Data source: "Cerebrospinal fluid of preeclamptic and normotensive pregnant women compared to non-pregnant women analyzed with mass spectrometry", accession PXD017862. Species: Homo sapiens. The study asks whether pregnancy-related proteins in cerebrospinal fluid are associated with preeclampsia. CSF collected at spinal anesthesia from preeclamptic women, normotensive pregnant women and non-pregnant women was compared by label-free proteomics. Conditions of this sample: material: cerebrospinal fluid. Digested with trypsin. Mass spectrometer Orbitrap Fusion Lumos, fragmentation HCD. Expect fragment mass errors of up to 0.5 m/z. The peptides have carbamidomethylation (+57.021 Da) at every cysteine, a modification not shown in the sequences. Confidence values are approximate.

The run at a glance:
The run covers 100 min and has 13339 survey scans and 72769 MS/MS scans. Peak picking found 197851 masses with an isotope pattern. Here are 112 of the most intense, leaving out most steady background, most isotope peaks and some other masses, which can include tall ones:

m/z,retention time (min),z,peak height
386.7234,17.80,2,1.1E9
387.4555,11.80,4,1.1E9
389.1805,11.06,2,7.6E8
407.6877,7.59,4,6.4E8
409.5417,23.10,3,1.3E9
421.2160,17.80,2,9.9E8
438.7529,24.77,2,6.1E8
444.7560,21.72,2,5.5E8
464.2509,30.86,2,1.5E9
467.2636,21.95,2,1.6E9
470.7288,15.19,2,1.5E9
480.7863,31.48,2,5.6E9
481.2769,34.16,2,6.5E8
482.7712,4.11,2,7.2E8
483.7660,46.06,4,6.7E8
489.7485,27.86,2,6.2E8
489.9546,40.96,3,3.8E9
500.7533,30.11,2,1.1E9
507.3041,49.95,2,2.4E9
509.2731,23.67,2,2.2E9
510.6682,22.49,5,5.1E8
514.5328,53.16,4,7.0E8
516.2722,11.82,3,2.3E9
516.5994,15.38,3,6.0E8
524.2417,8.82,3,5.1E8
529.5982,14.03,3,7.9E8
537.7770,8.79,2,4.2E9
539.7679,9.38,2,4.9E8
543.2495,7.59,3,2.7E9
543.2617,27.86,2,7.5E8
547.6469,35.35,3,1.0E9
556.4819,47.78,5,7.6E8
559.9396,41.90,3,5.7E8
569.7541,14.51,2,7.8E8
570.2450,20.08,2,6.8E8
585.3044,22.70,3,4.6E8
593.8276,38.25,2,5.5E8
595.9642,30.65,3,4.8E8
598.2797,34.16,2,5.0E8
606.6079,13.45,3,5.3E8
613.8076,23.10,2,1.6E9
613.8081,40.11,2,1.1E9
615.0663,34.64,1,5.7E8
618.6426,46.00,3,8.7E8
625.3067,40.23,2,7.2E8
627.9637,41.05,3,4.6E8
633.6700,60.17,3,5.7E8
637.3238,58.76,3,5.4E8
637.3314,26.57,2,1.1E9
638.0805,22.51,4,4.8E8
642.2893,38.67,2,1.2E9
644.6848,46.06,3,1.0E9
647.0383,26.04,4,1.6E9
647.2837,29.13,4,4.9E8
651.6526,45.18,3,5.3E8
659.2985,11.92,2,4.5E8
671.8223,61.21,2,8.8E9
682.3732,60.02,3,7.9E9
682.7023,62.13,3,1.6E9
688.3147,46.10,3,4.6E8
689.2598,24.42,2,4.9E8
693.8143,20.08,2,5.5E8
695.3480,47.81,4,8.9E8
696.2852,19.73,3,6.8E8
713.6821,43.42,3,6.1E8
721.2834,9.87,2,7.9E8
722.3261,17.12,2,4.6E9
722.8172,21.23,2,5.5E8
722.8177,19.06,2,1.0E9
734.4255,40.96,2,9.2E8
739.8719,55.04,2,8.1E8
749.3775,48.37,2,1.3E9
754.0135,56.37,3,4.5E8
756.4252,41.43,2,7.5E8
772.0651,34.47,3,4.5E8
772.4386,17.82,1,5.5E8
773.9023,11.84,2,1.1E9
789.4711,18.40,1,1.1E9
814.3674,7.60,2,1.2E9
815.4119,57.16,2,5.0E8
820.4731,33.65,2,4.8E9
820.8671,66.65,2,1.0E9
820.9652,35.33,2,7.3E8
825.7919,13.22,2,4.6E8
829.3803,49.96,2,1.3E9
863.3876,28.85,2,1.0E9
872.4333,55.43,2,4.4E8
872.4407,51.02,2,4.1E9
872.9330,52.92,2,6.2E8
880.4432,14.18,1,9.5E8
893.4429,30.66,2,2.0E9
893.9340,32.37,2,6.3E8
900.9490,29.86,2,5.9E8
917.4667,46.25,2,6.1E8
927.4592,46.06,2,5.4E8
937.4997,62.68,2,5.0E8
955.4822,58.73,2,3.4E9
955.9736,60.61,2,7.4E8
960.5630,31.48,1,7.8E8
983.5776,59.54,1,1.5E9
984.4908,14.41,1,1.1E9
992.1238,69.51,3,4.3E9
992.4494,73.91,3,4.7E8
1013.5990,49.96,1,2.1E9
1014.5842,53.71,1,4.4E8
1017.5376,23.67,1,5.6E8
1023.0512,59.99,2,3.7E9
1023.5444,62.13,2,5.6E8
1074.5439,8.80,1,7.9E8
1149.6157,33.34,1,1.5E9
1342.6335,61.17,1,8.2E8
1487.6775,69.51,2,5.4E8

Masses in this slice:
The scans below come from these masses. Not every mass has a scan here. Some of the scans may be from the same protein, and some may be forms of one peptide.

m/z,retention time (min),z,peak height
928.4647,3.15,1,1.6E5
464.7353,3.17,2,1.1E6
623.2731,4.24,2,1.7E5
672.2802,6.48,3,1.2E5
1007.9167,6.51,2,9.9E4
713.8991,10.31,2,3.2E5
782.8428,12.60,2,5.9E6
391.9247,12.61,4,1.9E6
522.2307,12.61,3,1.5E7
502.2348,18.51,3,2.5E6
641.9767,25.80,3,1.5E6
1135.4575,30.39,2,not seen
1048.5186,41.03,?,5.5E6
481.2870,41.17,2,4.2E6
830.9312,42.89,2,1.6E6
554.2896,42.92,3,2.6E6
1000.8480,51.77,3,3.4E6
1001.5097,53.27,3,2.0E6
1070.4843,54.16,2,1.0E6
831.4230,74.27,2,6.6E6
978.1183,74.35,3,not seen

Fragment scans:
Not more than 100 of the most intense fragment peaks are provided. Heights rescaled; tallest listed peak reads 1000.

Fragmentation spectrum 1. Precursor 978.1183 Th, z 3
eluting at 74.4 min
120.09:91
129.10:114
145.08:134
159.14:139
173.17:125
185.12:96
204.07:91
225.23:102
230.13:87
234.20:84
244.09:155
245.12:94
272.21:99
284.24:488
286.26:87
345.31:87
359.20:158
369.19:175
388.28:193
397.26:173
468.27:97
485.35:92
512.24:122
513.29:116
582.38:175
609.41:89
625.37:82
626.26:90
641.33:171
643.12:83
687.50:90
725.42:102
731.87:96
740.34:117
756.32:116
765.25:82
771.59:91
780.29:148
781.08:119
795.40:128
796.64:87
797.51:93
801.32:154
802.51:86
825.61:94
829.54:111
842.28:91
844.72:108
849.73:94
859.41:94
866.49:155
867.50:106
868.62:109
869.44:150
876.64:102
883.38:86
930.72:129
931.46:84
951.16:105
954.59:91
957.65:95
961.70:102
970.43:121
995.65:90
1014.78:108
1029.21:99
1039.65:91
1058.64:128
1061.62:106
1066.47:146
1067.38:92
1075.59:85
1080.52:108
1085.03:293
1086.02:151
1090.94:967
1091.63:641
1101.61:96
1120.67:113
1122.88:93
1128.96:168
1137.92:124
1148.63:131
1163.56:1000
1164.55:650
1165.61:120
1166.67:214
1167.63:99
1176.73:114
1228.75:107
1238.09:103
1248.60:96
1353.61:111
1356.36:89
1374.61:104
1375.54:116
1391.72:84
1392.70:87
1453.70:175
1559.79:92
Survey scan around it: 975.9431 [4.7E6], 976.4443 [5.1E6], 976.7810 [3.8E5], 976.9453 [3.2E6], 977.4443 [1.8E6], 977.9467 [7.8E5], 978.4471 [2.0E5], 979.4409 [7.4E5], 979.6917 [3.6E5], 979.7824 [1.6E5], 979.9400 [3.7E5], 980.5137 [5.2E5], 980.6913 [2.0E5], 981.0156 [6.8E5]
Leading candidate: none found

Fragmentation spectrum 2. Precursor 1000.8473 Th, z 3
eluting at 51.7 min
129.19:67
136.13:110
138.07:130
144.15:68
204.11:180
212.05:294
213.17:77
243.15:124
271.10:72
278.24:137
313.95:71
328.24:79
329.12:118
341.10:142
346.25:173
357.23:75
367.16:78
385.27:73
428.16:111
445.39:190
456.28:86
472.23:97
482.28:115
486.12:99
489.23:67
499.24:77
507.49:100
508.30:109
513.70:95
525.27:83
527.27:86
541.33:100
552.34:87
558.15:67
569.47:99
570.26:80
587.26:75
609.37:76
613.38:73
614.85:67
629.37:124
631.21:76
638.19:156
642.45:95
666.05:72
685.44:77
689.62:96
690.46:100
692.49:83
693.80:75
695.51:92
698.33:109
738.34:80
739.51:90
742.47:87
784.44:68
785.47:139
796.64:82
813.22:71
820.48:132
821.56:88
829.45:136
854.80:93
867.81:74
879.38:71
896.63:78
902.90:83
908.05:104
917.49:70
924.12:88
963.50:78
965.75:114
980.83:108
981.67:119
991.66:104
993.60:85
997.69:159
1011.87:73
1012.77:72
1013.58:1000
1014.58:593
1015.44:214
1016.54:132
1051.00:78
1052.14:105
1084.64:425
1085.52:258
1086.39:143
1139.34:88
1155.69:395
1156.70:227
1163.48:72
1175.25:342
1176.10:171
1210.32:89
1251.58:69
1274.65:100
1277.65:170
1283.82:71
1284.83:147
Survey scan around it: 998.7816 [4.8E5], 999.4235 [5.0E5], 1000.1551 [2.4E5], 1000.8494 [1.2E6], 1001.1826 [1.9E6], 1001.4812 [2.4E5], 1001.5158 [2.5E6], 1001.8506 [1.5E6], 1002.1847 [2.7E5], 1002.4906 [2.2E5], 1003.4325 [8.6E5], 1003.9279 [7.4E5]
Leading candidate: YNPNPDQSVSVTVTTNQAAPSSIALVQAK (confidence 0.90)
From: Ephrin type-A receptor 4 (EPHA4, P54764)
Interpreted peaks: 129.19 -> y1-H2O+, 136.13 -> immonium Y, 278.24 -> b2+, 328.24 -> y3-H2O+, 346.25 -> y3+, 357.23 -> b3-H2O+, 445.39 -> y4+, 472.23 -> b4-NH3+, 489.23 -> b4+, 507.49 -> y10++, 541.33 -> y5-NH3+, 629.37 -> y6+, 642.45 -> y13++, 742.47 -> y7+, 829.45 -> y8+ or b7+, 993.60 -> y20++, 1013.58 -> y10+, 1014.58 -> y10+ M+1, 1084.64 -> y11+, 1085.52 -> y11+ M+1, 1155.69 -> y12+, 1156.70 -> y12+ M+1, 1274.65 -> a12+, 1283.82 -> y13+

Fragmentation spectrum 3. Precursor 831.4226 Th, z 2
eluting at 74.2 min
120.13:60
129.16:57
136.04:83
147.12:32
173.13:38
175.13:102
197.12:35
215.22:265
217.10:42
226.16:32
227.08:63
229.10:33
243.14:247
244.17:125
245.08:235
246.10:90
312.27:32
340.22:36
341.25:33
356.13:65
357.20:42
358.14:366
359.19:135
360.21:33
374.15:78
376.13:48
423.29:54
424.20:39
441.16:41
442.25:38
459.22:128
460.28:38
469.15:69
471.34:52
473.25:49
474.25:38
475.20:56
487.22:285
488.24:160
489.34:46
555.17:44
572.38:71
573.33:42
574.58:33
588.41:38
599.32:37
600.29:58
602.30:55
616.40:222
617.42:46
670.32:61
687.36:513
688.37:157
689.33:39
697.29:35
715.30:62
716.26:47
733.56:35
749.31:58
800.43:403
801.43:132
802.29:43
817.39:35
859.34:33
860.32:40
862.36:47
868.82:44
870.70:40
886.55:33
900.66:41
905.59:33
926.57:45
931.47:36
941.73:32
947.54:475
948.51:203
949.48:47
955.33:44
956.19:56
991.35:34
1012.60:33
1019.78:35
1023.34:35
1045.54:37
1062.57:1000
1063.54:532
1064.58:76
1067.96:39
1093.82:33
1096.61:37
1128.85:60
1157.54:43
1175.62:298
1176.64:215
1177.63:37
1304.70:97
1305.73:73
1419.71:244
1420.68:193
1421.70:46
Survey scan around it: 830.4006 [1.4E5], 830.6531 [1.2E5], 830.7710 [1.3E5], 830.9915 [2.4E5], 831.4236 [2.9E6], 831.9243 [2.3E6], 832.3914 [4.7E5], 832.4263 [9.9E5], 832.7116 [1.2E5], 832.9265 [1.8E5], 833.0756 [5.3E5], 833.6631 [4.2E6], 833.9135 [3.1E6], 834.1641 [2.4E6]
Leading candidate: LEDEIDFLAQELAR (confidence 0.99)
From: Neural proliferation differentiation and control protein 1 (NPDC1, Q9NQX5)
Interpreted peaks: 120.13 -> immonium F, 175.13 -> y1+, 215.22 -> a2+, 229.10 -> y2-NH3+, 243.14 -> b2+, 340.22 -> b3-H2O+, 358.14 -> b3+, 359.19 -> y3+, 360.21 -> y3+ M+1, 459.22 -> a4+, 469.15 -> b4-H2O+, 471.34 -> y4-NH3+, 487.22 -> b4+, 488.24 -> y4+, 489.34 -> y4+ M+1, 572.38 -> a5+, 599.32 -> y5-NH3+, 600.29 -> b5+, 616.40 -> y5+, 617.42 -> y5+ M+1, 670.32 -> y6-NH3+, 687.36 -> y6+, 688.37 -> y6+ M+1, 697.29 -> b6-H2O+, 715.30 -> b6+, 800.43 -> y7+, 801.43 -> y7+ M+1, 862.36 -> b7+, 947.54 -> y8+, 948.51 -> y8+ M+1, 1045.54 -> y9-NH3+, 1062.57 -> y9+, 1063.54 -> y9+ M+1, 1175.62 -> y10+, 1176.64 -> y10+ M+1, 1304.70 -> y11+, 1305.73 -> y11+ M+1, 1419.71 -> y12+, 1420.68 -> y12+ M+1

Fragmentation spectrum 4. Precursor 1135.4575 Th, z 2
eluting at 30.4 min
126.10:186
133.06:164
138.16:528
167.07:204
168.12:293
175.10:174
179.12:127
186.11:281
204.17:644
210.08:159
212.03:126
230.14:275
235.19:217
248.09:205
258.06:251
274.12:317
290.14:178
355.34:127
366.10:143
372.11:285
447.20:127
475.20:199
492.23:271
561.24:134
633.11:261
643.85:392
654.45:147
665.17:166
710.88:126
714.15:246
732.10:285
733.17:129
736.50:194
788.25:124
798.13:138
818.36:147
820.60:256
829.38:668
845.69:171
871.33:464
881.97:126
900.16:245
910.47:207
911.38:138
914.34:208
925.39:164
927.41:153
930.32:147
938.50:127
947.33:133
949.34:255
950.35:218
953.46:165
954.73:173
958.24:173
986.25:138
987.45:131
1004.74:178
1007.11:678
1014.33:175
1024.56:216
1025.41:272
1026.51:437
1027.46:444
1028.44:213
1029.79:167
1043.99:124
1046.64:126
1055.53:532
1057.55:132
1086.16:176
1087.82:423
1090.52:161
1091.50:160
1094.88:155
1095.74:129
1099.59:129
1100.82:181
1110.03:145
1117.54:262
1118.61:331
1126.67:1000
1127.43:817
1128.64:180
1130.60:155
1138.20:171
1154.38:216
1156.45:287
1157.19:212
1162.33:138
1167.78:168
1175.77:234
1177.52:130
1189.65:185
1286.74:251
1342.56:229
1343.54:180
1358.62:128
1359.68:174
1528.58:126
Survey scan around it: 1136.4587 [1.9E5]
Leading candidate: CPPHSYSVWEGATSCTCDR (confidence 0.99)
From: Ephrin type-A receptor 4 (EPHA4, P54764)
Interpreted peaks: 133.06 -> a1+, 175.10 -> y1+, 230.14 -> a2+, 258.06 -> b2+, 290.14 -> y2+, 355.34 -> b3+, 492.23 -> b4+, 561.24 -> b5-H2O+, 798.13 -> y6+, 829.38 -> b7+, 910.47 -> b8-H2O+, 911.38 -> b8-H2O+ M+1, 953.46 -> y8-NH3+, 1007.11 -> y17++, 1027.46 -> y9+, 1028.44 -> y9+ M+1, 1055.53 -> y18++, 1126.67 -> precursor-H2O++, 1156.45 -> y10+, 1342.56 -> y11+, 1343.54 -> y11+ M+1, 1528.58 -> y13+

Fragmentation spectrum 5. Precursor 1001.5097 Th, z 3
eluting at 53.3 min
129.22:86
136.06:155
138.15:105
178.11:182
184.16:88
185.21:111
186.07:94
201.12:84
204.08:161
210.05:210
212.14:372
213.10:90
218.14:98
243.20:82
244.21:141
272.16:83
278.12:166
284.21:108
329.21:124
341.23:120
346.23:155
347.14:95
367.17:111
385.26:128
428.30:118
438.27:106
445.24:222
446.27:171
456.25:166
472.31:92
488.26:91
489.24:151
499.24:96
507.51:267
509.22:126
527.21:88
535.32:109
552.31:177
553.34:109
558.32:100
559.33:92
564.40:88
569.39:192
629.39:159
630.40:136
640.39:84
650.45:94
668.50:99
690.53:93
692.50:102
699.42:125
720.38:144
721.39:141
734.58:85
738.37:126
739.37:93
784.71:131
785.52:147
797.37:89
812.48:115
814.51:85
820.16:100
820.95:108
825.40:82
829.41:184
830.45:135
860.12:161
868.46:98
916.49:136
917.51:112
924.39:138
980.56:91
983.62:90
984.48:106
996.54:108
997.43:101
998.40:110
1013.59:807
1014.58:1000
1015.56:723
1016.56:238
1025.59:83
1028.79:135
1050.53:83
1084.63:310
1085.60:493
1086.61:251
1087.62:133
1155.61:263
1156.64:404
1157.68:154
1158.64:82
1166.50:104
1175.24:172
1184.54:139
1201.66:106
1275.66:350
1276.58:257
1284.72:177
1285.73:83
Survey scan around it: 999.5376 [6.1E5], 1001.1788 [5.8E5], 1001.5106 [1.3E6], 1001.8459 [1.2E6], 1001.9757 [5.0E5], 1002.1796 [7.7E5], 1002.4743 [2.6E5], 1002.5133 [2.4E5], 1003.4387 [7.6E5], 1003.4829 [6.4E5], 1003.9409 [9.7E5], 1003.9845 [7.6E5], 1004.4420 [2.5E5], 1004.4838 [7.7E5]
Leading candidate: YNPNPDQ[Deamidated]SVSVTVTTNQAAPSSIALVQAK picked at isotope +1 (confidence 0.80)
From: Ephrin type-A receptor 4 (EPHA4, P54764), if the peptide is right
Interpreted peaks: 136.06 -> immonium Y, 201.12 -> y2-NH3+, 218.14 -> y2+, 278.12 -> b2+, 329.21 -> y3-NH3+, 346.23 -> y3+, 445.24 -> y4+, 489.24 -> b4+, 558.32 -> y5+, 629.39 -> y6+, 699.42 -> y14++, 812.48 -> y8-NH3+, 829.41 -> y8+, 860.12 -> b16++, 916.49 -> y9+, 996.54 -> y10-NH3+, 998.40 -> b9-H2O+, 1013.59 -> y10+, 1084.63 -> y11+, 1155.61 -> y12+, 1184.54 -> b11-H2O+

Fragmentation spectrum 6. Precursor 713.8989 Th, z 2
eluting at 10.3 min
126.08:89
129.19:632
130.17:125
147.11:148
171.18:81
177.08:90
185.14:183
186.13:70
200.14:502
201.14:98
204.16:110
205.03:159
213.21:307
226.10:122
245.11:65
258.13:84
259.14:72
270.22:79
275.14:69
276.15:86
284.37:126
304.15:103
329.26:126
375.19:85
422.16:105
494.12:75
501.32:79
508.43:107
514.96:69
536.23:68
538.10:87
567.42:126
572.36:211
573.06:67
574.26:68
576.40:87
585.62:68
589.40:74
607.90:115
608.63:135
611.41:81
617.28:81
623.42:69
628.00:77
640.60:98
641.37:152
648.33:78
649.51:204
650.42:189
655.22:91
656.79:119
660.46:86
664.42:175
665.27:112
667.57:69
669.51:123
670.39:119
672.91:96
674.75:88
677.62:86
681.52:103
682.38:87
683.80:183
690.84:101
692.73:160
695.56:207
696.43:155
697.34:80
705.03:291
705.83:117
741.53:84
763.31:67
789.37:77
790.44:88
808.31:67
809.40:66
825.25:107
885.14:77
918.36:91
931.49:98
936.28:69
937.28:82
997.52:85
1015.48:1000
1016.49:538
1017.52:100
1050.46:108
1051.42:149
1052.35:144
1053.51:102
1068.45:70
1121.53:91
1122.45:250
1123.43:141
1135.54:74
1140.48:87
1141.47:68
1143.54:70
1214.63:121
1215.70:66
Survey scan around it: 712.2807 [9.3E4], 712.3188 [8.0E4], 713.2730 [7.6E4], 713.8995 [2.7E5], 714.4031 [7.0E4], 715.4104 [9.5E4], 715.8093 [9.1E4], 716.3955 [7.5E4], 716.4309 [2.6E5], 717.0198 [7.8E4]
Leading candidate: VLAKPQNTAEVQ[Deamidated]K (confidence 0.90); or VLAKPQ[Deamidated]NTAEVQK (confidence 0.05)
Localization is not certain.
From: Poliovirus receptor (PVR, P15151)
Interpreted peaks under the best match: 129.19 -> y1-H2O+, 147.11 -> y1+, 185.14 -> a2+, 213.21 -> b2+, 258.13 -> y2-H2O+, 276.15 -> y2+, 284.37 -> b3+, 375.19 -> y3+, 508.43 -> y9++, 572.36 -> y10++, 607.90 -> y11++, 664.42 -> y12++, 705.03 -> precursor-H2O++, 790.44 -> y7+, 918.36 -> y8+, 997.52 -> y9-H2O+, 1015.48 -> y9+, 1016.49 -> y9+ M+1, 1143.54 -> y10+, 1214.63 -> y11+, 1215.70 -> y11+ M+1

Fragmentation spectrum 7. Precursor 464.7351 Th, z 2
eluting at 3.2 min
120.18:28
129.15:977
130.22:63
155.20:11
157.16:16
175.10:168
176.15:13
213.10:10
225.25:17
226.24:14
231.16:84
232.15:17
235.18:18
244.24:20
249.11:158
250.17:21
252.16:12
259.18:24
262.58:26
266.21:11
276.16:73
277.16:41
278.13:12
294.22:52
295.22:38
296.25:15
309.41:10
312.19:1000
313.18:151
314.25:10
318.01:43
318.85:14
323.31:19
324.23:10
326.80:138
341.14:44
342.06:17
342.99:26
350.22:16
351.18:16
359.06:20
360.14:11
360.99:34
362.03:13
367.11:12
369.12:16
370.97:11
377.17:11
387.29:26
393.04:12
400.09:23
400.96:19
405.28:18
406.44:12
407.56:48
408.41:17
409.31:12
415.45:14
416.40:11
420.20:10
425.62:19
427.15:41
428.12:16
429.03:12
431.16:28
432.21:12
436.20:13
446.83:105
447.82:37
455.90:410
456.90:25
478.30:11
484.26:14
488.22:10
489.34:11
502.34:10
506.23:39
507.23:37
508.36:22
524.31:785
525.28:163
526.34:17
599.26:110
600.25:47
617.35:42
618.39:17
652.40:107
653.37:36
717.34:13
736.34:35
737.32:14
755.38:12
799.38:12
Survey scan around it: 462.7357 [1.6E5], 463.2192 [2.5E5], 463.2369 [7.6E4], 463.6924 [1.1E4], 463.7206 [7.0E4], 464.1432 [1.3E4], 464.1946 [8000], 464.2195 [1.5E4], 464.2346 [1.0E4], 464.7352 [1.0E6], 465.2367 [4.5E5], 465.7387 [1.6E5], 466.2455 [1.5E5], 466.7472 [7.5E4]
Leading candidate: EFKPDHR (confidence 0.99)
From: Fibroblast growth factor receptor 1 (FGFR1, P11362)
Interpreted peaks: 120.18 -> immonium F, 175.10 -> y1+, 249.11 -> a2+, 259.18 -> b2-H2O+, 277.16 -> b2+, 294.22 -> y2-H2O+, 312.19 -> y2+, 326.80 -> y5++, 387.29 -> b3-H2O+, 427.15 -> y3+, 428.12 -> y3+ M+1, 455.90 -> precursor-H2O++, 506.23 -> y4-H2O+, 524.31 -> y4+, 525.28 -> y4+ M+1, 599.26 -> b5-H2O+, 617.35 -> b5+, 618.39 -> b5+ M+1, 652.40 -> y5+, 653.37 -> y5+ M+1, 736.34 -> b6-H2O+

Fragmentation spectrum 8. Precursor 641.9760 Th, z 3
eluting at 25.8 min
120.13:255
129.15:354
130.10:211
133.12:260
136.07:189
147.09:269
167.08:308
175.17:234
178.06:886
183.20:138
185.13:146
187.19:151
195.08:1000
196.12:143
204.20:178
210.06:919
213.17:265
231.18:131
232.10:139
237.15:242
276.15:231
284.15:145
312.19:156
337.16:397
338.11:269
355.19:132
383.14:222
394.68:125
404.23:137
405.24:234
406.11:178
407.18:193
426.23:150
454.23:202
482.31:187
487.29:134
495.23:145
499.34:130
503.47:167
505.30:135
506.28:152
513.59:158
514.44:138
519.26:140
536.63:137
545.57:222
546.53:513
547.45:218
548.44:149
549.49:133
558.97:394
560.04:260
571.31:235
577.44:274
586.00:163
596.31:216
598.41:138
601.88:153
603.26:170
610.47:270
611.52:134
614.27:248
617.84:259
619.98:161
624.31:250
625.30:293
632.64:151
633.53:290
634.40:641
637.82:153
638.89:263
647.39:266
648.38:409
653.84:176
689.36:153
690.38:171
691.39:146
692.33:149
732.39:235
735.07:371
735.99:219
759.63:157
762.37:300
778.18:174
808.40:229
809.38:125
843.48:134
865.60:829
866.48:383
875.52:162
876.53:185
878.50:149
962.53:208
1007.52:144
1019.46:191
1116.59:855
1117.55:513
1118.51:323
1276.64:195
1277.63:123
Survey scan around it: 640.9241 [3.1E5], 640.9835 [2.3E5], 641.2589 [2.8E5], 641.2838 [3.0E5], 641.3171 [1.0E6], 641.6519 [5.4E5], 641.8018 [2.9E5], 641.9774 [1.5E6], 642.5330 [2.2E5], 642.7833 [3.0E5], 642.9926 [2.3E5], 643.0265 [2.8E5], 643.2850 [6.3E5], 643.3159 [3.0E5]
Leading candidate: GHPDVAACPGSLDCALKR (confidence 0.99)
From: Neural proliferation differentiation and control protein 1 (NPDC1, Q9NQX5)
Interpreted peaks: 167.08 -> a2+, 175.17 -> y1+, 195.08 -> b2+, 204.20 -> b4++, 407.18 -> b4+, 487.29 -> y4+, 506.28 -> b5+, 558.97 -> y10++, 638.89 -> y11++, 647.39 -> y5+, 648.38 -> b7+, 759.63 -> y14++, 762.37 -> y6+, 865.60 -> y16++, 875.52 -> y7+, 962.53 -> y8+, 1019.46 -> y9+, 1116.59 -> y10+, 1117.55 -> y10+ M+1, 1276.64 -> y11+

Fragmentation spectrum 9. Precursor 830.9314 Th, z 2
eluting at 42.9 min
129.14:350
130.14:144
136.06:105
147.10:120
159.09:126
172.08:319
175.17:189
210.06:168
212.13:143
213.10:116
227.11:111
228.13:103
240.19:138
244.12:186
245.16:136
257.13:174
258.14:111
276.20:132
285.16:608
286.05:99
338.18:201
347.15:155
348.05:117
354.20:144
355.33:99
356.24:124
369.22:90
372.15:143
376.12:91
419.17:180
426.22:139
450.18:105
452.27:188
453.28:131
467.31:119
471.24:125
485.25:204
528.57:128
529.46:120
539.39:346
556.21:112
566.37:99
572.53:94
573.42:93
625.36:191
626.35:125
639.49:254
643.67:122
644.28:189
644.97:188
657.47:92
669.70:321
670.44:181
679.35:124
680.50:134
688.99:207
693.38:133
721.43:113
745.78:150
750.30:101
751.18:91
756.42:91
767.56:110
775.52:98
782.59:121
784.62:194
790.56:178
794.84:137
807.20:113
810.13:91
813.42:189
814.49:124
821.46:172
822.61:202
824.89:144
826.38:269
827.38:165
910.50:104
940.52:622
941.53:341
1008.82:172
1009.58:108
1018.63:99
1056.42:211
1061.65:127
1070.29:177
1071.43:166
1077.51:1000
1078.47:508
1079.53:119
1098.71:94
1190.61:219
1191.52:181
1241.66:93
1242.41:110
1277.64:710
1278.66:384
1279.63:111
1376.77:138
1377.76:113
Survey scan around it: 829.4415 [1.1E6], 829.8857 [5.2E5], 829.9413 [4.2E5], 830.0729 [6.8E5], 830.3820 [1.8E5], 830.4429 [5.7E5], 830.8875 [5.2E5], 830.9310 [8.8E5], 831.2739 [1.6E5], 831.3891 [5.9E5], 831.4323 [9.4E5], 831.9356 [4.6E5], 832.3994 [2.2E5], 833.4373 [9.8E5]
Leading candidate: GNLVSIHNFNINYR (confidence 0.99)
From: Bone marrow proteoglycan (PRG2, P13727)
Interpreted peaks: 136.06 -> immonium Y, 172.08 -> b2+, 175.17 -> y1+, 257.13 -> a3+, 285.16 -> b3+, 338.18 -> y2+, 356.24 -> a4+, 452.27 -> y3+, 471.24 -> b5+, 539.39 -> y8++, 566.37 -> b6-H2O+, 639.49 -> y10++, 679.35 -> y5+, 688.99 -> y11++, 721.43 -> b7+, 826.38 -> y6+, 827.38 -> y6+ M+1, 940.52 -> y7+, 941.53 -> y7+ M+1, 1077.51 -> y8+, 1078.47 -> y8+ M+1, 1190.61 -> y9+, 1191.52 -> y9+ M+1, 1277.64 -> y10+, 1278.66 -> y10+ M+1, 1376.77 -> y11+, 1377.76 -> y11+ M+1

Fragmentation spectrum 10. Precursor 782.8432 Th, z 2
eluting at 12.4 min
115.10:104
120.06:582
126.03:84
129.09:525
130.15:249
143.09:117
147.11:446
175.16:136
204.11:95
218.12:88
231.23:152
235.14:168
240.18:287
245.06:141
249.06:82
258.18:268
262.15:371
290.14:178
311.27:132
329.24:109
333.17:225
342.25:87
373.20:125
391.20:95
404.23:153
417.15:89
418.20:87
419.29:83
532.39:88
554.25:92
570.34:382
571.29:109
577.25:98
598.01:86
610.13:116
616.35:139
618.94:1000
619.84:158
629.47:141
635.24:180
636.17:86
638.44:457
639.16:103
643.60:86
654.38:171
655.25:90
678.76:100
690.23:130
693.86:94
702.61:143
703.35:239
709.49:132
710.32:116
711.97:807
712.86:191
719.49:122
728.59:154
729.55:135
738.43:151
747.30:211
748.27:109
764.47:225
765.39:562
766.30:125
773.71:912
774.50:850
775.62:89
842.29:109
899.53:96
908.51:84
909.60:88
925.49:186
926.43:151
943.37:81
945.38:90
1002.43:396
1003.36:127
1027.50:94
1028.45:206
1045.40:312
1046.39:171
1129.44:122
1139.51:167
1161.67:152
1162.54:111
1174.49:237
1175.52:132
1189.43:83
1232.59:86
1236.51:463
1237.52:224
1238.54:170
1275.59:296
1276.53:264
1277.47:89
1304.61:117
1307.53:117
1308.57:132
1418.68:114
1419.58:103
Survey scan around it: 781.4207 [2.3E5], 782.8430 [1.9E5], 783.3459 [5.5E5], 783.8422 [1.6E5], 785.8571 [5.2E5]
Leading candidate: EQEREEQ[Deamidated]LMEDK (confidence 0.90)
From: Trinucleotide repeat-containing gene 6B protein (TNRC6B, Q9UPQ9)
Interpreted peaks: 129.09 -> y1-H2O+, 147.11 -> y1+, 240.18 -> b2-H2O+, 258.18 -> b2+, 262.15 -> y2+, 373.20 -> y3-H2O+, 391.20 -> y3+, 635.24 -> y5+, 636.17 -> y5+ M+1, 654.38 -> b5-H2O+ or y10++, 747.30 -> y6-NH3+, 748.27 -> y6-NH3+ M+1, 764.47 -> y6+, 773.71 -> precursor-H2O++, 1174.49 -> b9+, 1175.52 -> b9+ M+1, 1307.53 -> y10+, 1418.68 -> b11+, 1419.58 -> b11+ M+1

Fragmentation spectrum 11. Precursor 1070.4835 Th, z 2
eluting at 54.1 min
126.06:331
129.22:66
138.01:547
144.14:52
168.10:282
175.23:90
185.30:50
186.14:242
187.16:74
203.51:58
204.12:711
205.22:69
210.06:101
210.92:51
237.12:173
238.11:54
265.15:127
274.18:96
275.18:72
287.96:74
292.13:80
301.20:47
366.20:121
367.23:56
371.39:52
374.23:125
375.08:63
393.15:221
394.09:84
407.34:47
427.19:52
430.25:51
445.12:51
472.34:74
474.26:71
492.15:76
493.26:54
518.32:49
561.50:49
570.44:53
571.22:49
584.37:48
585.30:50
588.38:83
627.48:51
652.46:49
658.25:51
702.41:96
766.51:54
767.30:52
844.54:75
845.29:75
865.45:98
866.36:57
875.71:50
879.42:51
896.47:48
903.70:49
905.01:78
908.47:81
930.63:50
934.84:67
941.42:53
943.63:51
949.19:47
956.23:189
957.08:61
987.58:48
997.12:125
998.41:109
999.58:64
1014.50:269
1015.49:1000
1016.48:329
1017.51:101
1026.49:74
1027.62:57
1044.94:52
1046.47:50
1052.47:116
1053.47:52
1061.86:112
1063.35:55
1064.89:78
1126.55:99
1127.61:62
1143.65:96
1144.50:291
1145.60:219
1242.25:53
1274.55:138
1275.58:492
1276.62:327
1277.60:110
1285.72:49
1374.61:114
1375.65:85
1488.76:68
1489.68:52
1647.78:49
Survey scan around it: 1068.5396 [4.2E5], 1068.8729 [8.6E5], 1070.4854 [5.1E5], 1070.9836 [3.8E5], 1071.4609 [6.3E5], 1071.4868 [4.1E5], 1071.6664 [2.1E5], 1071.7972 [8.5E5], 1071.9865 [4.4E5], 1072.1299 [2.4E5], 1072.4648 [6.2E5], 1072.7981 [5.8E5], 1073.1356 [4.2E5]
Leading candidate: TYQVCNVMEPSQ[Deamidated]NNWLR (confidence 0.85); or TYQVCNVMEPSQN[Deamidated]NWLR (confidence 0.10)
Localization is not certain.
From: Ephrin type-A receptor 4 (EPHA4, P54764)
Interpreted peaks under the best match: 175.23 -> y1+, 237.12 -> a2+, 265.15 -> b2+, 393.15 -> b3+, 492.15 -> b4+, 588.38 -> y4+, 702.41 -> y5+, 865.45 -> b7+, 866.36 -> b7+ M+1, 998.41 -> y8-NH3+, 999.58 -> y8-NH3+ M+1, 1015.49 -> y8+, 1016.48 -> y8+ M+1, 1126.55 -> y9-H2O+, 1127.61 -> y9-H2O+ M+1, 1144.50 -> y9+, 1145.60 -> y9+ M+1, 1275.58 -> y10+, 1276.62 -> y10+ M+1, 1374.61 -> y11+, 1375.65 -> y11+ M+1, 1488.76 -> y12+, 1489.68 -> y12+ M+1

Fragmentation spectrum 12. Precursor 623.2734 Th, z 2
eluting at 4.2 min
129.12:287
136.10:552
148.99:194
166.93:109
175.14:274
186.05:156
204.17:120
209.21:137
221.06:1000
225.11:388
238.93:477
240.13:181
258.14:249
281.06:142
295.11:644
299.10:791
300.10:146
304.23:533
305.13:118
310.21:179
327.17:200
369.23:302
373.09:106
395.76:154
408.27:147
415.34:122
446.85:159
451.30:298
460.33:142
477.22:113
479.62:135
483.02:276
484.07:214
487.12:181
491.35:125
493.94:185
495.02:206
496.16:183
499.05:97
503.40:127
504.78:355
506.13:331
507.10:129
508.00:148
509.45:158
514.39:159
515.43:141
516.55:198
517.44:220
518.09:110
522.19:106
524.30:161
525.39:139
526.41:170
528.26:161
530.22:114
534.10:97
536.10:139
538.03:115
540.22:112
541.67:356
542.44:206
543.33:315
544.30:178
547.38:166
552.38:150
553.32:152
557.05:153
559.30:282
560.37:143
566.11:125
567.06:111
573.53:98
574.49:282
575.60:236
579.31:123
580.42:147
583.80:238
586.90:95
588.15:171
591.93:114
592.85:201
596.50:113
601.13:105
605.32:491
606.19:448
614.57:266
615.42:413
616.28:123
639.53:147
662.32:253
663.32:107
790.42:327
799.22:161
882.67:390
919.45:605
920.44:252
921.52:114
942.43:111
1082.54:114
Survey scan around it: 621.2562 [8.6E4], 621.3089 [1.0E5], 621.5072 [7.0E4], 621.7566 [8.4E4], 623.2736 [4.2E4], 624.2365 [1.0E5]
Leading candidate: YYEKDQN[Deamidated]ER (confidence 0.80); or YYEKDQ[Deamidated]NER (confidence 0.15)
Localization is not certain.
From: Ephrin type-A receptor 4 (EPHA4, P54764)
Interpreted peaks under the best match: 175.14 -> y1+, 299.10 -> a2+, 304.23 -> y2+, 327.17 -> b2+, 541.67 -> y8++, 547.38 -> y4+, 614.57 -> precursor-H2O++, 662.32 -> y5+, 663.32 -> y5+ M+1, 790.42 -> y6+, 919.45 -> y7+, 920.44 -> y7+ M+1, 942.43 -> b7+, 1082.54 -> y8+

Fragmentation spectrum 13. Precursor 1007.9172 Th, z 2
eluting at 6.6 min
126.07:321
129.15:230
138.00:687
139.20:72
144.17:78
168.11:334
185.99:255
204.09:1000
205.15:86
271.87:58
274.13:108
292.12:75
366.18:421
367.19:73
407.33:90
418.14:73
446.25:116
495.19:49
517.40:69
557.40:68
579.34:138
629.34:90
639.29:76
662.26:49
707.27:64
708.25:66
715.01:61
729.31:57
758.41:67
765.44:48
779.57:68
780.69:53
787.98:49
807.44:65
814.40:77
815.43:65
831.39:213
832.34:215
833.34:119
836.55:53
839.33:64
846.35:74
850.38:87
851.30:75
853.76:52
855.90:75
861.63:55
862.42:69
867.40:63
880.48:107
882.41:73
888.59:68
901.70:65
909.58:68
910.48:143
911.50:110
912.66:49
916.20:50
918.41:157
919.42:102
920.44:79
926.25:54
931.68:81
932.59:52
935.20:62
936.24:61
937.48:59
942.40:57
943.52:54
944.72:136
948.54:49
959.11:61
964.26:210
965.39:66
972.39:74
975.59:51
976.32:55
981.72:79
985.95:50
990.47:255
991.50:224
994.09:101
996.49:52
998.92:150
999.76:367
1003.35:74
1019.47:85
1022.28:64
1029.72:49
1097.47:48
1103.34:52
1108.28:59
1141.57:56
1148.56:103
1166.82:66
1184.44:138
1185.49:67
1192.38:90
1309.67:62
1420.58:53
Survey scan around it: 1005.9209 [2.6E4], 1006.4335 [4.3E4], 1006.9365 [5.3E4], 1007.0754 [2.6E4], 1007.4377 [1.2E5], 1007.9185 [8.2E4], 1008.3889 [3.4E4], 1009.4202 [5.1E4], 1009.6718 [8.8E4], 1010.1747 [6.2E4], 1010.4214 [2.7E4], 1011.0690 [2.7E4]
Leading candidate: YKDGDQCETSPCQNQGK (confidence 0.99)
From: Coagulation factor X (F10, P00742)
Interpreted peaks: 129.15 -> y1-H2O+, 204.09 -> y2+, 274.13 -> b2-H2O+, 292.12 -> b2+, 407.33 -> b3+, 446.25 -> y4+ or b4-H2O+, 579.34 -> b5+, 707.27 -> b6+, 814.40 -> y7-NH3+, 831.39 -> y7+, 839.33 -> a7+, 850.38 -> b7-NH3+, 862.42 -> y15++, 867.40 -> b7+, 918.41 -> y8+, 919.42 -> y8+ M+1, 996.49 -> b8+, 998.92 -> precursor-H2O++, 999.76 -> precursor-NH3++, 1019.47 -> y9+, 1097.47 -> b9+, 1148.56 -> y10+, 1184.44 -> b10+, 1185.49 -> b10+ M+1

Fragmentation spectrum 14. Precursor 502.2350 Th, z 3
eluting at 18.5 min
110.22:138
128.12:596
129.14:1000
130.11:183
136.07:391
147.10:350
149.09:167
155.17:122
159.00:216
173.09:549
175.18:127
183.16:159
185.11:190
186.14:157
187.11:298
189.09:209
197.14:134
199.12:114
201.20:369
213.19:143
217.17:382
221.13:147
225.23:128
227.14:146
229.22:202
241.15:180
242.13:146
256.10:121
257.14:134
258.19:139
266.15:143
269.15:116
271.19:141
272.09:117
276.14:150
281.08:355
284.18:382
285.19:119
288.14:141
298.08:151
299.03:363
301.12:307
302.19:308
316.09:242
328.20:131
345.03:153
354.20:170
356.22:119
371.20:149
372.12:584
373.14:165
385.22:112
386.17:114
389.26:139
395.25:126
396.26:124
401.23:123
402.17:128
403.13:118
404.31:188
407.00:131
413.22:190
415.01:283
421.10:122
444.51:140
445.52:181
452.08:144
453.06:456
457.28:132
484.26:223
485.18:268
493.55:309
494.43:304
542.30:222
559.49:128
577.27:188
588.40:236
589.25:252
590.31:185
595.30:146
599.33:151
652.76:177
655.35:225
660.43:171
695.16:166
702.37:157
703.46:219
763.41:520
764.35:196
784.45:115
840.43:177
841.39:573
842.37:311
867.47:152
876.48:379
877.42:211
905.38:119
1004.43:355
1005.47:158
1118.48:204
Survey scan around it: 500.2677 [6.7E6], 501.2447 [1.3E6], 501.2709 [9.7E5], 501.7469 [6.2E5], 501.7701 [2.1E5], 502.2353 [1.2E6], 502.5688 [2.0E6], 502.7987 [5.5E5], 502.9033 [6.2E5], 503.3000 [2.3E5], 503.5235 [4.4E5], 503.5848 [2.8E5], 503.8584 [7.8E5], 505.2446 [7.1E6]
Leading candidate: VTDANYGELQ[Deamidated]EHK (confidence 0.99)
From: V-set and transmembrane domain-containing protein 2A (VSTM2A, Q8TAG5)
Interpreted peaks: 129.14 -> y1-H2O+, 136.07 -> immonium Y, 147.10 -> y1+, 173.09 -> a2+, 201.20 -> b2+, 266.15 -> y2-H2O+, 284.18 -> y2+, 288.14 -> a3+, 298.08 -> b3-H2O+, 316.09 -> b3+, 413.22 -> y3+, 421.10 -> y7++, 542.30 -> y4+, 595.30 -> y10++, 652.76 -> y11++, 655.35 -> y5+, 703.46 -> y12++, 784.45 -> y6+, 841.39 -> y7+, 842.37 -> y7+ M+1, 1004.43 -> y8+, 1005.47 -> y8+ M+1, 1118.48 -> y9+

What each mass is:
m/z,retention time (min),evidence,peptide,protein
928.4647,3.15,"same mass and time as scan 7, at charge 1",EFKPDHR,FGFR1
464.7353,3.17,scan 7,EFKPDHR,FGFR1
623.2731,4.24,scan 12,YYEKDQN[Deamidated]ER (site uncertain),EPHA4
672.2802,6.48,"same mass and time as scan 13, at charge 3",YKDGDQCETSPCQNQGK,F10
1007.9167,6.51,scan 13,YKDGDQCETSPCQNQGK,F10
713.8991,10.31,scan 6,VLAKPQNTAEVQ[Deamidated]K (site uncertain),PVR
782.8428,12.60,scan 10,EQEREEQ[Deamidated]LMEDK,TNRC6B
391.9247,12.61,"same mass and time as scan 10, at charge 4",EQEREEQ[Deamidated]LMEDK,TNRC6B
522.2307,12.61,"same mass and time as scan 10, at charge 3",EQEREEQ[Deamidated]LMEDK,TNRC6B
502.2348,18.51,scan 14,VTDANYGELQ[Deamidated]EHK,VSTM2A
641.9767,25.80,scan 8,GHPDVAACPGSLDCALKR,NPDC1
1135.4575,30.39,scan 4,CPPHSYSVWEGATSCTCDR,EPHA4
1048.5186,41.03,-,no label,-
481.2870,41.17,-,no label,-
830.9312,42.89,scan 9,GNLVSIHNFNINYR,PRG2
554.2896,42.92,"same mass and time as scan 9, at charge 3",GNLVSIHNFNINYR,PRG2
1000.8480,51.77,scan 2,YNPNPDQSVSVTVTTNQAAPSSIALVQAK,EPHA4
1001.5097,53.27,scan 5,YNPNPDQ[Deamidated]SVSVTVTTNQAAPSSIALVQAK picked at isotope +1 (uncertain),"EPHA4, if the peptide is right"
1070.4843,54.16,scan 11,TYQVCNVMEPSQ[Deamidated]NNWLR (site uncertain),EPHA4
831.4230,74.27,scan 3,LEDEIDFLAQELAR,NPDC1
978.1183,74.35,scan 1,no label,-

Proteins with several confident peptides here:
- Scans 2, 4, 11 and 12: 4 peptides of Ephrin type-A receptor 4 (EPHA4, P54764). These scans cover residues 69-85, 293-311, 422-450 and 478-486 of its 986 residues. Scan 5 may belong here too.
- Scans 3 and 8: 2 peptides of Neural proliferation differentiation and control protein 1 (NPDC1, Q9NQX5). These scans cover residues 35-52 and 95-108 of its 325 residues.